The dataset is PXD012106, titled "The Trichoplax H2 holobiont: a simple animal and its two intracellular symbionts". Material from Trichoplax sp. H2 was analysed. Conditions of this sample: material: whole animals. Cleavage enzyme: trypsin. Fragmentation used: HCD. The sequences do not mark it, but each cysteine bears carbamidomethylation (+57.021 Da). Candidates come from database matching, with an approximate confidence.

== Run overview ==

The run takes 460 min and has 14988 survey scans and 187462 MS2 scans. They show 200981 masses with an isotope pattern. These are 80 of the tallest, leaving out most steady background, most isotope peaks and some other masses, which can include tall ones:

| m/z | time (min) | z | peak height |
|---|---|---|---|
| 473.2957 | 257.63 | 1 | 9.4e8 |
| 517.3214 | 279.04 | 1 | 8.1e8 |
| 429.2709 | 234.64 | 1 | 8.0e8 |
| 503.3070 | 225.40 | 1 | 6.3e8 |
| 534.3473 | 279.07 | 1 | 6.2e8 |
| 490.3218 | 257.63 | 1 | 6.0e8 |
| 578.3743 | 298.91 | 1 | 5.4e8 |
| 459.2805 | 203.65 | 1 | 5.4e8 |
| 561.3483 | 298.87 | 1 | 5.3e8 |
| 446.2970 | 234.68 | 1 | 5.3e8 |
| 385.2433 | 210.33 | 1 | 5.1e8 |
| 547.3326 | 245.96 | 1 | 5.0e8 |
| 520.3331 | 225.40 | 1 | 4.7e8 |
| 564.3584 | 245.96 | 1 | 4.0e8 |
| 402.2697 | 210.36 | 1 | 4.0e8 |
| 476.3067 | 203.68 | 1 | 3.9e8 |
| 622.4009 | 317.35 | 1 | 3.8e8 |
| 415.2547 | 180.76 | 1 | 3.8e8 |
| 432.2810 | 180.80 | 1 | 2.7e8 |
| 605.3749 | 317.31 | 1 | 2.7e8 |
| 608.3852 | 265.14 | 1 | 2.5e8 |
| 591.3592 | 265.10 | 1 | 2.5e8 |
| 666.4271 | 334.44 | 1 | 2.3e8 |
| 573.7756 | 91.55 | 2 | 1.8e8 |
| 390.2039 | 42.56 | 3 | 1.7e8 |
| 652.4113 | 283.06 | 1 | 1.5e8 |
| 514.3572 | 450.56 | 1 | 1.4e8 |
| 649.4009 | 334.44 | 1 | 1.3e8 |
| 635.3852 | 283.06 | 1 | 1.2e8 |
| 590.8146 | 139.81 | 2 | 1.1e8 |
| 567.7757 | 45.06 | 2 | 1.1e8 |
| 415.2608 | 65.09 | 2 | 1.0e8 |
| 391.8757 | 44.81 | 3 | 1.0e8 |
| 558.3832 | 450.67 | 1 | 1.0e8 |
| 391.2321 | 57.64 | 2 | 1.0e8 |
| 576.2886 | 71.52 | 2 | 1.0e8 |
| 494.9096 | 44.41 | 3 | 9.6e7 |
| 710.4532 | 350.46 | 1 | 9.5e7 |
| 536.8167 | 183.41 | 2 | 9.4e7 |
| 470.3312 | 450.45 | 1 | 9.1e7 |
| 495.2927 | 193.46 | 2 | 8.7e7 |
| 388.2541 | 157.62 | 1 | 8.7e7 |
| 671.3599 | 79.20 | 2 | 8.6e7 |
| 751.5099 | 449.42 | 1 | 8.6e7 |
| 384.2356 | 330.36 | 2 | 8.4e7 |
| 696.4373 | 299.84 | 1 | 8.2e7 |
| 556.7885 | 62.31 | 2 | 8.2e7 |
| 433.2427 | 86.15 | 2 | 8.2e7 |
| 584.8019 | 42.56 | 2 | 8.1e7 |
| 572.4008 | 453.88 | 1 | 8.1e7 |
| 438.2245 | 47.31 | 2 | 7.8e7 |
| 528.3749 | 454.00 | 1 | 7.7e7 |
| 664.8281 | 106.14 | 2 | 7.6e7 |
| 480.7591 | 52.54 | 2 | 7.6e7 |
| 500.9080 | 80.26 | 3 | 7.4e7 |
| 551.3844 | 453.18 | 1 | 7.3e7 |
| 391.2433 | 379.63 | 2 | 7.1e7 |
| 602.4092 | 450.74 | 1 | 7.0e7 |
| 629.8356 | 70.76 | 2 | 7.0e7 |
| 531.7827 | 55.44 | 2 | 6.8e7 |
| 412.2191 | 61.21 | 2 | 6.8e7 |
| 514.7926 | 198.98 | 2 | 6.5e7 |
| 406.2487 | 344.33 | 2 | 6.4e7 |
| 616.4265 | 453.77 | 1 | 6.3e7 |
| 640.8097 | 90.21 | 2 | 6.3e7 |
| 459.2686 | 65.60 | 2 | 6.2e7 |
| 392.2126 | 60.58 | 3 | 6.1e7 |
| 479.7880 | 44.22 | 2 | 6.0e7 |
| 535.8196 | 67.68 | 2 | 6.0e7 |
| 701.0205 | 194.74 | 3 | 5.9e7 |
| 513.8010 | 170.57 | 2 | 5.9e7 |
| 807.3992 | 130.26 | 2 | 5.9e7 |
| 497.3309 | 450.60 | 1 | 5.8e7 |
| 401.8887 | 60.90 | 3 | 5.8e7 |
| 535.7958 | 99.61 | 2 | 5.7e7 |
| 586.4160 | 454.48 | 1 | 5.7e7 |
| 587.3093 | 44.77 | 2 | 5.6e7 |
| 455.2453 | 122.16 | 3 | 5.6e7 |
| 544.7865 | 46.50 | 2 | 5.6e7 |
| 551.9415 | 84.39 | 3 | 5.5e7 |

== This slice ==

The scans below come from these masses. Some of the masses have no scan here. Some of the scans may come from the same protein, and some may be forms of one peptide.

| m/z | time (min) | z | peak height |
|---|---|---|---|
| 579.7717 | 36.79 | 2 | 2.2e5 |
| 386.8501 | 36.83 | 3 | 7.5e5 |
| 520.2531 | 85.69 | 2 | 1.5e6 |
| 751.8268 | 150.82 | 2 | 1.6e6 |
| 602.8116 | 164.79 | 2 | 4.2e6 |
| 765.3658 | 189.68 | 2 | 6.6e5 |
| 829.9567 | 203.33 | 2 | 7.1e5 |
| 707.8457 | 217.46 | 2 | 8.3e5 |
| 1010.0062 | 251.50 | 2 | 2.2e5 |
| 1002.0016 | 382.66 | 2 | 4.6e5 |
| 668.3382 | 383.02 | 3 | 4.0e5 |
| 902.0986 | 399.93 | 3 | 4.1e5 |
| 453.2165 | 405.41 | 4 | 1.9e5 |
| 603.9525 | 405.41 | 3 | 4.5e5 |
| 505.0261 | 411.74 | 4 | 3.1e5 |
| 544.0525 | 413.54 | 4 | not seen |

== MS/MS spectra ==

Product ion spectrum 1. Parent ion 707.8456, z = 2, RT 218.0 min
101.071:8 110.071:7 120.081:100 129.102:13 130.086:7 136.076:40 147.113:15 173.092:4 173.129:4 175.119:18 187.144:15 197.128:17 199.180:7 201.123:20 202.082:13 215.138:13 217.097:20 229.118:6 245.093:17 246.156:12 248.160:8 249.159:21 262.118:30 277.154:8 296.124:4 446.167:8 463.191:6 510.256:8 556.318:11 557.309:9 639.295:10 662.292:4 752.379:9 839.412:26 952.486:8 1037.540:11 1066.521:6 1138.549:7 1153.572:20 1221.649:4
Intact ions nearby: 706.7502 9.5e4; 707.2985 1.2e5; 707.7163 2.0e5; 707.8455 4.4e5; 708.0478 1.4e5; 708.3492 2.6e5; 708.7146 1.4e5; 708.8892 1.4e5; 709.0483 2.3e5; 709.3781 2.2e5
Candidate: FNSNISIEDFTK
Estimated confidence: secure
Source protein: Nucleoside phosphorylase domain-containing protein (TRIADDRAFT_31186, B3S8H0, Trichoplax adhaerens)
Interpreted peaks:
y1 +K	147.113
y2 +T	248.160
y4 +DF	510.256
y5 +E	639.295
y6 +I	752.379
y7 +S	839.412
y8 +I	952.486
y10 +SN	1153.572
b2 +FN	262.118
b4 +SN	463.191
y1-H2O	129.102
y1-NH3	130.086
b2-NH3	245.093
b4-NH3	446.167
int(IS-CO)	173.129
int(IS)	201.123
int(NS)	202.082
imm. F	120.081

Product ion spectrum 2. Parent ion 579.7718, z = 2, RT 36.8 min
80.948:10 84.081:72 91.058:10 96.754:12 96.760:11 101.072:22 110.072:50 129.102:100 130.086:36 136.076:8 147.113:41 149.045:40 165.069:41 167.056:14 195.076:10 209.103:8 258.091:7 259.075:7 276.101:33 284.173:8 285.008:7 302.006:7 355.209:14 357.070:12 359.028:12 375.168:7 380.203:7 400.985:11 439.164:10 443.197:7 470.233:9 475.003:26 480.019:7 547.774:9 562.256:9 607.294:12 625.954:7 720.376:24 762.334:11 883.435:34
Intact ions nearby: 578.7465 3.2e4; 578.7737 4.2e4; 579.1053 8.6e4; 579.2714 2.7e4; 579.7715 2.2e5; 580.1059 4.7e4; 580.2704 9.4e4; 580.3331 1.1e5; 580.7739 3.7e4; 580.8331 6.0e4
Candidate: M(+15.99)QYLHDAHK
Estimated confidence: secure
Source protein: Nucleoside phosphorylase domain-containing protein (TRIADDRAFT_31186, B3S8H0, Trichoplax adhaerens)
Interpreted peaks:
y1 +K	147.113
y2 +H	284.173
y3 +A	355.209
y4 +D	470.233
y5 +H	607.294
y6 +L	720.376
y7 +Y	883.435
b2 +M(+15.99)Q	276.101
b3 +Y	439.164
y1-H2O	129.102
y1-NH3	130.086
b2-H2O	258.091
b2-NH3	259.075
b3-CH4SO	375.168
parent-CH4SO 2+	547.774
imm. K-NH3	84.081
imm. Q	101.072
imm. H	110.072
imm. Y	136.076

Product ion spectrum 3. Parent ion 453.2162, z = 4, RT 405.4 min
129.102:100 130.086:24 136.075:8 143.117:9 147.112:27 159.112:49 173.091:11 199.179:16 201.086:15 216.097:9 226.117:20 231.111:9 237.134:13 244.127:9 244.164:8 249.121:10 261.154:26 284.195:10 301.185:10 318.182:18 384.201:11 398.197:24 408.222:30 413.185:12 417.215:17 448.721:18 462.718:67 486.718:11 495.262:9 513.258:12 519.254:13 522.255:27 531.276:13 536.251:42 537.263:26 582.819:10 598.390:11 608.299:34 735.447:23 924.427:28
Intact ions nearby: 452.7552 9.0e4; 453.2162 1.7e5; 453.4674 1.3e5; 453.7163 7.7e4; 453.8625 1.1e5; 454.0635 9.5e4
Candidate: VHRLECEFMAEFNK
Estimated confidence: secure
Source protein: Nucleosome assembly protein 1-like 4 (TRIADDRAFT_32481, B3SAQ7, Trichoplax adhaerens)
Interpreted peaks:
y1 +K	147.112
y2 +N	261.154
y3 +F	408.222
y4 +E	537.263
y5 +A	608.299
b2 +VH	237.134
b5 2+ +RLE	318.182
b6 2+ +C	398.197
b7 +E	924.427
b7 2+	462.718
b8 2+ +F	536.251
y1-H2O	129.102
y1-NH3	130.086
y2-NH3	244.127
y4-H2O	519.254
int(AE-CO)	173.091
int(AE)	201.086

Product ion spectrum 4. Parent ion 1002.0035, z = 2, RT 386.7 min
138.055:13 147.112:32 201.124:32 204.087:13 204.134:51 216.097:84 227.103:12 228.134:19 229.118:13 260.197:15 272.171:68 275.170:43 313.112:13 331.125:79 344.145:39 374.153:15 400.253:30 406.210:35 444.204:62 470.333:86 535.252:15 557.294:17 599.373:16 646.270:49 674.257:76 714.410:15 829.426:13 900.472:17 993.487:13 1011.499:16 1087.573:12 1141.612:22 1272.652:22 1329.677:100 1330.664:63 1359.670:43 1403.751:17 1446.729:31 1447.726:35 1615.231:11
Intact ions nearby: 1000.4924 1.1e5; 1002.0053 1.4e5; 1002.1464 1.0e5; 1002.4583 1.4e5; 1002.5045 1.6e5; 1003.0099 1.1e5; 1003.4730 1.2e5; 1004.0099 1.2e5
Candidate: NTDLLSSMIQADDEPILK
Estimated confidence: secure
Source protein: Nucleosome assembly protein 1-like 4 (TRIADDRAFT_32481, B3SAQ7, Trichoplax adhaerens)
Interpreted peaks:
y1 +K	147.112
y2 +L	260.197
y4 +PI	470.333
y5 +E	599.373
y6 +D	714.410
y7 +D	829.426
y8 +A	900.472
y10 +IQ	1141.612
y11 +M	1272.652
y12 +S	1359.670
y13 +S	1446.729
b2 +NT	216.097
b3 +D	331.125
b4 +L	444.204
b5 +L	557.294
y9-NH3	1011.499
b3-H2O	313.112
parent-NH3 2+	993.487
int(LS)	201.124
int(EP)	227.103
int(DL)	229.118
y13 isotope	1447.726

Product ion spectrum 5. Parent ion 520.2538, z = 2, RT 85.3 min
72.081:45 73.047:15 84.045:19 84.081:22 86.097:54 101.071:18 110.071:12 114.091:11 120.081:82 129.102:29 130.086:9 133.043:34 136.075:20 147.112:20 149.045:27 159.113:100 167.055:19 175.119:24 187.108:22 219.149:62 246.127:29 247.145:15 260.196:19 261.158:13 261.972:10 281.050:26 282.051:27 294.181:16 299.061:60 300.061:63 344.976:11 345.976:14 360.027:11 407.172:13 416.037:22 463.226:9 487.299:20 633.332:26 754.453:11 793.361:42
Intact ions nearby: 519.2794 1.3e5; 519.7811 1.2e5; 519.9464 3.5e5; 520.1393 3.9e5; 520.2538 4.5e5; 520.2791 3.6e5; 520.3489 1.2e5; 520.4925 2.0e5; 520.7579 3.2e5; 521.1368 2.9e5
Candidate: FVCLGGSSGR
Estimated confidence: probable
Source protein: Nucleoside phosphorylase domain-containing protein (TRIADDRAFT_31186, B3S8H0, Trichoplax adhaerens)
Interpreted peaks:
y1 +R	175.119
y5	463.226
y7 +LG	633.332
y8 +C	793.361
b2 +FV	247.145
b3 +C	407.172
a2	219.149
imm. V	72.081
imm. L/I	86.097
imm. F	120.081
imm. C(cam)	133.043

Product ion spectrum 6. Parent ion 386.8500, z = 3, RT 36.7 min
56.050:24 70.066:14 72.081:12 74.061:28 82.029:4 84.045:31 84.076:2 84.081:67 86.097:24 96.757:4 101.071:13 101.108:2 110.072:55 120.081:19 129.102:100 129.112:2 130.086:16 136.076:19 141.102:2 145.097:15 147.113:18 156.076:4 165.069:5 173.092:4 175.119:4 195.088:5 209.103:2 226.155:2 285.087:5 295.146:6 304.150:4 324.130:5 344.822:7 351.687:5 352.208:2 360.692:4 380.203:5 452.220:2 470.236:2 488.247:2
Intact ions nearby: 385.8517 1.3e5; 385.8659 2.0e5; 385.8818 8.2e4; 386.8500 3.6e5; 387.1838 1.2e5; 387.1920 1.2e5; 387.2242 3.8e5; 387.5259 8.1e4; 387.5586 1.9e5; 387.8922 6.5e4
Candidate: M(+15.99)QYLHDAHK
Estimated confidence: probable
Source protein: Nucleoside phosphorylase domain-containing protein (TRIADDRAFT_31186, B3S8H0, Trichoplax adhaerens)
Interpreted peaks:
y1 +K	147.113
y1 2+	74.061
y4 +DAH	470.236
y5 2+ +H	304.150
y6 2+ +L	360.692
y1-H2O	129.102
y1-NH3	130.086
y4-H2O	452.220
y5-H2O 2+	295.146
y6-H2O 2+	351.687
b4-CH4SO	488.247
int(HDA)	324.130
imm. Q-NH3	84.045
imm. K-NH3	84.081
imm. L/I	86.097
imm. Q	101.071
imm. K	101.108
imm. H	110.072
imm. Y	136.076

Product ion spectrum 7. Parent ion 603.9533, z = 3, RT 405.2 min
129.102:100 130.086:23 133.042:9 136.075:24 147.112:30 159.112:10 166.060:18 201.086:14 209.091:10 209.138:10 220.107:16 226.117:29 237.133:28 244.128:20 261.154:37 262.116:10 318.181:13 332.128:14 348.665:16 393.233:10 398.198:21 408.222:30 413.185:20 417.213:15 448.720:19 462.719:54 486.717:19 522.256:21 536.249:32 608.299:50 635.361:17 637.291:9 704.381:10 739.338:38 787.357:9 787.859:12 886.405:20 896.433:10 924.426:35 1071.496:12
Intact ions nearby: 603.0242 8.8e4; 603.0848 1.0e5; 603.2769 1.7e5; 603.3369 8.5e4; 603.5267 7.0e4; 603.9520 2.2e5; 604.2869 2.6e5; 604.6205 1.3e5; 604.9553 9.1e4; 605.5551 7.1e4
Same neutral mass as scan 3, in a different charge state and at about the same time. Recurring here: that scan's b6 2+, b7, b7 2+, b8 2+, y1, y2, y3 and y5.
Candidate: VHRLECEFMAEFNK
Estimated confidence: secure
Source protein: Nucleosome assembly protein 1-like 4 (TRIADDRAFT_32481, B3SAQ7, Trichoplax adhaerens)
Interpreted peaks:
y1 +K	147.112
y2 +N	261.154
y3 +F	408.222
y5 +AE	608.299
y6 +M	739.338
y7 +F	886.405
y12 2+	787.357
b2 +VH	237.133
b3 +R	393.233
b5 +LE	635.361
b5 2+	318.181
b6 2+ +C	398.198
b7 +E	924.426
b7 2+	462.719
b8 +F	1071.496
b8 2+	536.249
b10 2+ +MA	637.291
y1-H2O	129.102
y1-NH3	130.086
y2-NH3	244.128
a2	209.138
a7	896.433
int(AE)	201.086
int(FN)	262.116
int(MAE)	332.128
imm. C(cam)	133.042
y12 2+ isotope	787.859

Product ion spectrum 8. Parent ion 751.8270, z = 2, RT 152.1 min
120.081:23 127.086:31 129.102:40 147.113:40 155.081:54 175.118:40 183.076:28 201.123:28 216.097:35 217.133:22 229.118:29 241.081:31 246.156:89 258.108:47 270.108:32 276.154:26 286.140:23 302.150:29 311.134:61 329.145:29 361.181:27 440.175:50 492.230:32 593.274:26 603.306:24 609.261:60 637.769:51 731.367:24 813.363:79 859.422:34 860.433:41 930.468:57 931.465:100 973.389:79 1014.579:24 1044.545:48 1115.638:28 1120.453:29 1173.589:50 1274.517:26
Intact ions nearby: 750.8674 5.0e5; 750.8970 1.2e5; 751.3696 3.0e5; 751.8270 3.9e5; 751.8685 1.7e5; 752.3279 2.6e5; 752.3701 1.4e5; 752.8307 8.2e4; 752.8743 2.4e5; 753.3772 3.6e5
Candidate: LDGPFCGYTSEEK
Estimated confidence: secure
Source protein: Nucleoside phosphorylase domain-containing protein (TRIADDRAFT_31186, B3S8H0, Trichoplax adhaerens)
Interpreted peaks:
y1 +K	147.113
y2 +E	276.154
y4 +SE	492.230
y5 +T	593.274
y7 +GY	813.363
y8 +C	973.389
y9 +F	1120.453
y10 2+ +P	609.261
y11 +G	1274.517
y11 2+	637.769
b2 +LD	229.118
b3 +G	286.140
y1-H2O	129.102
a2	201.123
int(DGP)	270.108
int(GPF)	302.150
imm. F	120.081

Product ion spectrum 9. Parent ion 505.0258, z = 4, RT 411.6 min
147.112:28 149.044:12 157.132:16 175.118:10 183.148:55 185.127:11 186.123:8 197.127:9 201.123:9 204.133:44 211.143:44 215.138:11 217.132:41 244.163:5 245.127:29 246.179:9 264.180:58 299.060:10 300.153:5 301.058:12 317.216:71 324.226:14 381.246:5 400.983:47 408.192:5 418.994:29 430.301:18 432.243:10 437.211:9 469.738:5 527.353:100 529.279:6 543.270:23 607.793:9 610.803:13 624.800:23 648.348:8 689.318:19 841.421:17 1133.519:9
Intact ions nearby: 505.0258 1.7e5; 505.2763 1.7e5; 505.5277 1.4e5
Candidate: ALDHKFEPFYEIPILGK
Estimated confidence: secure
Source protein: Nucleoside phosphorylase domain-containing protein (TRIADDRAFT_31186, B3S8H0, Trichoplax adhaerens)
Interpreted peaks:
y1 +K	147.112
y2 +G	204.133
y3 +L	317.216
y4 +I	430.301
y5 +P	527.353
y5 2+	264.180
b2 +AL	185.127
b3 +D	300.153
b4 +H	437.211
b7 +KFE	841.421
b8 2+ +P	469.738
b9 2+ +F	543.270
b10 2+ +Y	624.800
b11 2+ +E	689.318
y2-H2O	186.123
a2	157.132
int(IP-CO)	183.148
int(IP)	211.143
int(PF-CO)	217.132
int(PF)	245.127
int(IPI)	324.226
int(PILG)	381.246
int(PFY)	408.192

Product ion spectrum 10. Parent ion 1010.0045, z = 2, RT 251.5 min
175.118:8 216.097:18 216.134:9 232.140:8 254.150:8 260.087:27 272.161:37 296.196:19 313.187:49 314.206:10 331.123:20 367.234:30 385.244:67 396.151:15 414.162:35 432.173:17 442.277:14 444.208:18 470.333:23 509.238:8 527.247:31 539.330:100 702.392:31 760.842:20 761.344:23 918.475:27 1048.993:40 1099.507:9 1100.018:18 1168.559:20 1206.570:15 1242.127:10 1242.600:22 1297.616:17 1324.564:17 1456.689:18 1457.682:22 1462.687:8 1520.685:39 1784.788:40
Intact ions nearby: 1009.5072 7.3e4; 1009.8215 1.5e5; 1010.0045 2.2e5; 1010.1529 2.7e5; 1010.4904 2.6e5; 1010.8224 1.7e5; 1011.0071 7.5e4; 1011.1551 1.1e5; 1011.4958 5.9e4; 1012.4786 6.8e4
Against scan 4, the neutral mass is about 16.00 Da heavier. The peaks in common include that scan's b2, b3, b4 and y4.
Candidate: NTDLLSSM(+15.99)IQADDEPILK
Estimated confidence: favoured
Other possibilities: ISLALPVGAVM(+15.99)NCADNTGAK as its M+1 isotope (outside chance)
Source protein: Nucleosome assembly protein 1-like 4 (TRIADDRAFT_32481, B3SAQ7, Trichoplax adhaerens), if the peptide is right
Interpreted peaks under the best match:
y4	470.333
y13	1462.687
b2 +NT	216.097
b3 +D	331.123
b4 +L	444.208

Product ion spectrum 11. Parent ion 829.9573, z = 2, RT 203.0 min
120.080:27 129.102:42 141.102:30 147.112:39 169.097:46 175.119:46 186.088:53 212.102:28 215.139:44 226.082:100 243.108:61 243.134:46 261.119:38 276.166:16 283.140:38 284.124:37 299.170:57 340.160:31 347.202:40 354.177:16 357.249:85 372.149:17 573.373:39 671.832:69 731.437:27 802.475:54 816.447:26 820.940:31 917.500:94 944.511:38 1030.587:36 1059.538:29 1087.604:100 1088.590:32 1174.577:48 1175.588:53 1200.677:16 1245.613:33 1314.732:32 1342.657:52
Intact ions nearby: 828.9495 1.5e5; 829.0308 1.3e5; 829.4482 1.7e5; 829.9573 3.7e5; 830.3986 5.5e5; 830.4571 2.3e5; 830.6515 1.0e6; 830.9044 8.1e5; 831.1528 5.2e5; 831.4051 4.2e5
Candidate: VGTSGGLGIDAGTVVVTR
Estimated confidence: secure
Source protein: Nucleoside phosphorylase domain-containing protein (TRIADDRAFT_31186, B3S8H0, Trichoplax adhaerens)
Interpreted peaks:
y1 +R	175.119
y2 +T	276.166
y5 +VVV	573.373
y7 +GT	731.437
y8 +A	802.475
y9 +D	917.500
y10 +I	1030.587
y11 +G	1087.604
y12 +L	1200.677
y14 +GG	1314.732
a2	129.102
parent-H2O 2+	820.940

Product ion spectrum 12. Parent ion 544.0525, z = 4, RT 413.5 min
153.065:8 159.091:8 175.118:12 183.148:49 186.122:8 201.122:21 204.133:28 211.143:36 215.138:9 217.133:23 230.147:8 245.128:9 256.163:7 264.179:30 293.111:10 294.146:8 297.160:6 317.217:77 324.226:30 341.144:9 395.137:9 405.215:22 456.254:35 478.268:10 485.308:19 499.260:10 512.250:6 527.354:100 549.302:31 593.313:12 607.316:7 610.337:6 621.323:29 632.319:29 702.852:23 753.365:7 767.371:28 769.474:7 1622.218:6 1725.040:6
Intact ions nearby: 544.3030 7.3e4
Against scan 9, this peptide measures about 156.11 Da heavier. The peaks in common include that scan's y2, y3, y5 and y5 2+. Moved by the same mass, divided by the ion's charge: that scan's b3 to 456.254 (b4 here), b4 to 593.313 (b5 here), b9 2+ to 621.323 (b10 2+ here), b10 2+ to 702.852 (b11 2+ here), b11 2+ to 767.371 (b12 2+ here).
Candidate: RALDHKFEPFYEIPILGK
Estimated confidence: secure
Source protein: Nucleoside phosphorylase domain-containing protein (TRIADDRAFT_31186, B3S8H0, Trichoplax adhaerens)
Interpreted peaks:
y2 +GK	204.133
y3 +L	317.217
y5 +PI	527.354
y5 2+	264.179
y7 +EI	769.474
b4	456.254
b5 +H	593.313
b5 2+	297.160
b8 2+ +KFE	499.260
b10 2+ +PF	621.323
b11 2+ +Y	702.852
b12 2+ +E	767.371
y2-H2O	186.122
int(IP-CO)	183.148
int(IP)	211.143
int(PF-CO)	217.133
int(PF)	245.128
int(YE)	293.111
int(IPI)	324.226

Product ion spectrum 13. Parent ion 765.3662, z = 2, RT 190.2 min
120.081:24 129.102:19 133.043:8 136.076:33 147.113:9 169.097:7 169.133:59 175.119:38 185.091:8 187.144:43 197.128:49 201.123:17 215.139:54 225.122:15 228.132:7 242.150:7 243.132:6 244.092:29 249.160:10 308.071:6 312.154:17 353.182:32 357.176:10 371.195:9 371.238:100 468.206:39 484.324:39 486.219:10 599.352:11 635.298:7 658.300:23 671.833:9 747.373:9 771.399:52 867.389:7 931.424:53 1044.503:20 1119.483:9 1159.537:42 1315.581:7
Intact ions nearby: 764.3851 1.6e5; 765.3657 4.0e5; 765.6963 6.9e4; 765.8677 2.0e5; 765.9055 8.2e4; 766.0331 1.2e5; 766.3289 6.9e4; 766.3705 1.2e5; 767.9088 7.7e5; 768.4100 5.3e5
Candidate: ELQDLCGDDIPVR
Estimated confidence: secure
Source protein: Nucleoside phosphorylase domain-containing protein (TRIADDRAFT_31186, B3S8H0, Trichoplax adhaerens)
Interpreted peaks:
y1 +R	175.119
y3 +PV	371.238
y4 +I	484.324
y5 +D	599.352
y7 +GD	771.399
y8 +C	931.424
y9 +L	1044.503
y10 +D	1159.537
b2 +EL	243.132
b3 +Q	371.195
b4 +D	486.219
y11-H2O 2+	635.298
b2-H2O	225.122
b3-H2O	353.182
b4-H2O	468.206
a2	215.139
int(PV-CO)	169.133
int(PV)	197.128
int(LQ)	242.150
int(QD)	244.092
int(LQD)	357.176
imm. C(cam)	133.043

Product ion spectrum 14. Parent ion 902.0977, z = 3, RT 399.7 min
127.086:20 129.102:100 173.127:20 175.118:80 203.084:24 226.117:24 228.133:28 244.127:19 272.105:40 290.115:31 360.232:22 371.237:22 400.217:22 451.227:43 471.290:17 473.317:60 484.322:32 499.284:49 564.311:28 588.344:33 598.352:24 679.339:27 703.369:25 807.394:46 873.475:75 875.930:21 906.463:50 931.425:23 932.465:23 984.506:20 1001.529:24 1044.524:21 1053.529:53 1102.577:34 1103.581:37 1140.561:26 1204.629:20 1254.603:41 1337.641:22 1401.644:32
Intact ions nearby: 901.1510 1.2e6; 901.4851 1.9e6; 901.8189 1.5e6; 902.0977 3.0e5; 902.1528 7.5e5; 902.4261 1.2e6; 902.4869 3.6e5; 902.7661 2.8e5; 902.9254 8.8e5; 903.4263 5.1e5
Compared with scan 13, this peptide measures about 1174.55 Da heavier. The peaks in common include scan 13's y1, y3, y4 and y8.
Candidate: FPTGTDDELAKELQDLCGDDIPVR
Estimated confidence: uncertain
Source protein: Nucleoside phosphorylase domain-containing protein (TRIADDRAFT_31186, B3S8H0, Trichoplax adhaerens), if the peptide is right
Interpreted peaks:
y1 +R	175.118
y3 +PV	371.237
y4 +I	484.322
y8	931.425
Probable second peptide in the scan: AMSIM(+15.99)NSFVQDIFER, charge 2, m/z 902.43; its peaks: b2 203.084, b3 290.115, y3 451.227, y4 564.311, y5 679.339, y6 807.394, y7 906.463, y8 1053.529, y9 1140.561, y10 1254.603, y11 1401.644

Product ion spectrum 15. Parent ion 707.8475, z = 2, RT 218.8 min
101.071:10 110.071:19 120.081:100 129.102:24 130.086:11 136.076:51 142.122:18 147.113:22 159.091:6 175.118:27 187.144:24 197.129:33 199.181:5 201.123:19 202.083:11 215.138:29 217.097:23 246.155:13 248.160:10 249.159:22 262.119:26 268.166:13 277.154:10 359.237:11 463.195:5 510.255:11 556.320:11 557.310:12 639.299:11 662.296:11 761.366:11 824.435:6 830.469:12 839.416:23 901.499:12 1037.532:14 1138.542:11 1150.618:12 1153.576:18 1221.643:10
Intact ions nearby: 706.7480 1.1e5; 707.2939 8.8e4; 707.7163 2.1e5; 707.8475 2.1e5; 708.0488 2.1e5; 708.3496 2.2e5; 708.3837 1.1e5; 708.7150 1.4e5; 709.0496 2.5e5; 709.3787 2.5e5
Same precursor as scan 1. Shared peaks include scan 1's b2, b4, y1, y2, y4, y5, y7 and y10.
Candidate: FNSNISIEDFTK
Estimated confidence: secure
Source protein: Nucleoside phosphorylase domain-containing protein (TRIADDRAFT_31186, B3S8H0, Trichoplax adhaerens)
Interpreted peaks:
y1 +K	147.113
y2 +T	248.160
y4 +DF	510.255
y5 +E	639.299
y7 +SI	839.416
y10 +SNI	1153.576
b2 +FN	262.119
b4 +SN	463.195
y1-H2O	129.102
y1-NH3	130.086
imm. F	120.081

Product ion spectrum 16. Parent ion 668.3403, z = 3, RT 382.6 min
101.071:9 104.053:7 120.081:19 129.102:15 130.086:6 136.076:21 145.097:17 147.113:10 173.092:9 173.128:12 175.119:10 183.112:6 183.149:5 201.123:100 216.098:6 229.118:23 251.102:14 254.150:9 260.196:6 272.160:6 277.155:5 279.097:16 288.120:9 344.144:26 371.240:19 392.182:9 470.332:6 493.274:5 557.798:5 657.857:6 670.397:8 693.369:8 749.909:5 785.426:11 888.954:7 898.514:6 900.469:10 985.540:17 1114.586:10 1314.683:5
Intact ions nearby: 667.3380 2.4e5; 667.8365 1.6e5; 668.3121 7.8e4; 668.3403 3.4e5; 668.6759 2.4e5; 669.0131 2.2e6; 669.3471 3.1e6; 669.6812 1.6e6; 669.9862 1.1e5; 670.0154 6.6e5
Same neutral mass as scan 4, in a different charge state, but 4 min earlier. Recurring here: scan 4's b2, y1, y2, y4 and y8.
Candidate: NTDLLSSMIQADDEPILK
Estimated confidence: probable
Source protein: Nucleosome assembly protein 1-like 4 (TRIADDRAFT_32481, B3SAQ7, Trichoplax adhaerens)
Interpreted peaks:
y1 +K	147.113
y2 +L	260.196
y4 +PI	470.332
y8	900.469
b2 +NT	216.098
y1-H2O	129.102
y1-NH3	130.086
imm. Q	101.071
imm. M	104.053
Probable second peptide in the scan: DIDYLASLESLDNGKPVR, charge 3, m/z 669.01; its peaks: y1 175.119, b2 229.118, b3 344.144, y3 371.240, y6 670.397, y7 785.426, y8 898.514, y9 985.540, y10 1114.586

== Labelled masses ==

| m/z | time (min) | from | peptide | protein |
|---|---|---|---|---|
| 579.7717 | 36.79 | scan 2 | M(+15.99)QYLHDAHK | Nucleoside phosphorylase domain-containing protein (B3S8H0) |
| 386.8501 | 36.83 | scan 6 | M(+15.99)QYLHDAHK | Nucleoside phosphorylase domain-containing protein (B3S8H0) |
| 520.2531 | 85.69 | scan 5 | FVCLGGSSGR | Nucleoside phosphorylase domain-containing protein (B3S8H0) |
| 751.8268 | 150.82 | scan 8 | LDGPFCGYTSEEK | Nucleoside phosphorylase domain-containing protein (B3S8H0) |
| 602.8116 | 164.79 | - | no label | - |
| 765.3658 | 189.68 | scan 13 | ELQDLCGDDIPVR | Nucleoside phosphorylase domain-containing protein (B3S8H0) |
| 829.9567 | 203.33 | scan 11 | VGTSGGLGIDAGTVVVTR | Nucleoside phosphorylase domain-containing protein (B3S8H0) |
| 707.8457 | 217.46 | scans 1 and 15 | FNSNISIEDFTK | Nucleoside phosphorylase domain-containing protein (B3S8H0) |
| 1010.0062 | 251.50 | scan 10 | NTDLLSSM(+15.99)IQADDEPILK (uncertain) | Nucleosome assembly protein 1-like 4 (B3SAQ7), if the peptide is right |
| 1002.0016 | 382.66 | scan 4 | NTDLLSSMIQADDEPILK | Nucleosome assembly protein 1-like 4 (B3SAQ7) |
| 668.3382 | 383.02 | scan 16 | NTDLLSSMIQADDEPILK | Nucleosome assembly protein 1-like 4 (B3SAQ7) |
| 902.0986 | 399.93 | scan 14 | FPTGTDDELAKELQDLCGDDIPVR (uncertain) | Nucleoside phosphorylase domain-containing protein (B3S8H0), if the peptide is right |
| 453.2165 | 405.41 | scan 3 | VHRLECEFMAEFNK | Nucleosome assembly protein 1-like 4 (B3SAQ7) |
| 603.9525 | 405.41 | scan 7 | VHRLECEFMAEFNK | Nucleosome assembly protein 1-like 4 (B3SAQ7) |
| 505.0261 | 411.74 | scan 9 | ALDHKFEPFYEIPILGK | Nucleoside phosphorylase domain-containing protein (B3S8H0) |
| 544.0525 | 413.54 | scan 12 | RALDHKFEPFYEIPILGK | Nucleoside phosphorylase domain-containing protein (B3S8H0) |

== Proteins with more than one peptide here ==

- Scans 1, 2, 5, 6, 8, 9, 11, 12, 13 and 15: 8 peptides of Nucleoside phosphorylase domain-containing protein (TRIADDRAFT_31186, B3S8H0, Trichoplax adhaerens). These scans cover residues 41-50, 66-77, 125-160, 175-187 and 204-225 of its 297 residues. Scan 14 may belong here too.
- Scans 3, 4, 7 and 16: 2 peptides of Nucleosome assembly protein 1-like 4 (TRIADDRAFT_32481, B3SAQ7, Trichoplax adhaerens). These scans cover residues 36-49 and 110-127 of its 292 residues. Scan 10 may belong here too.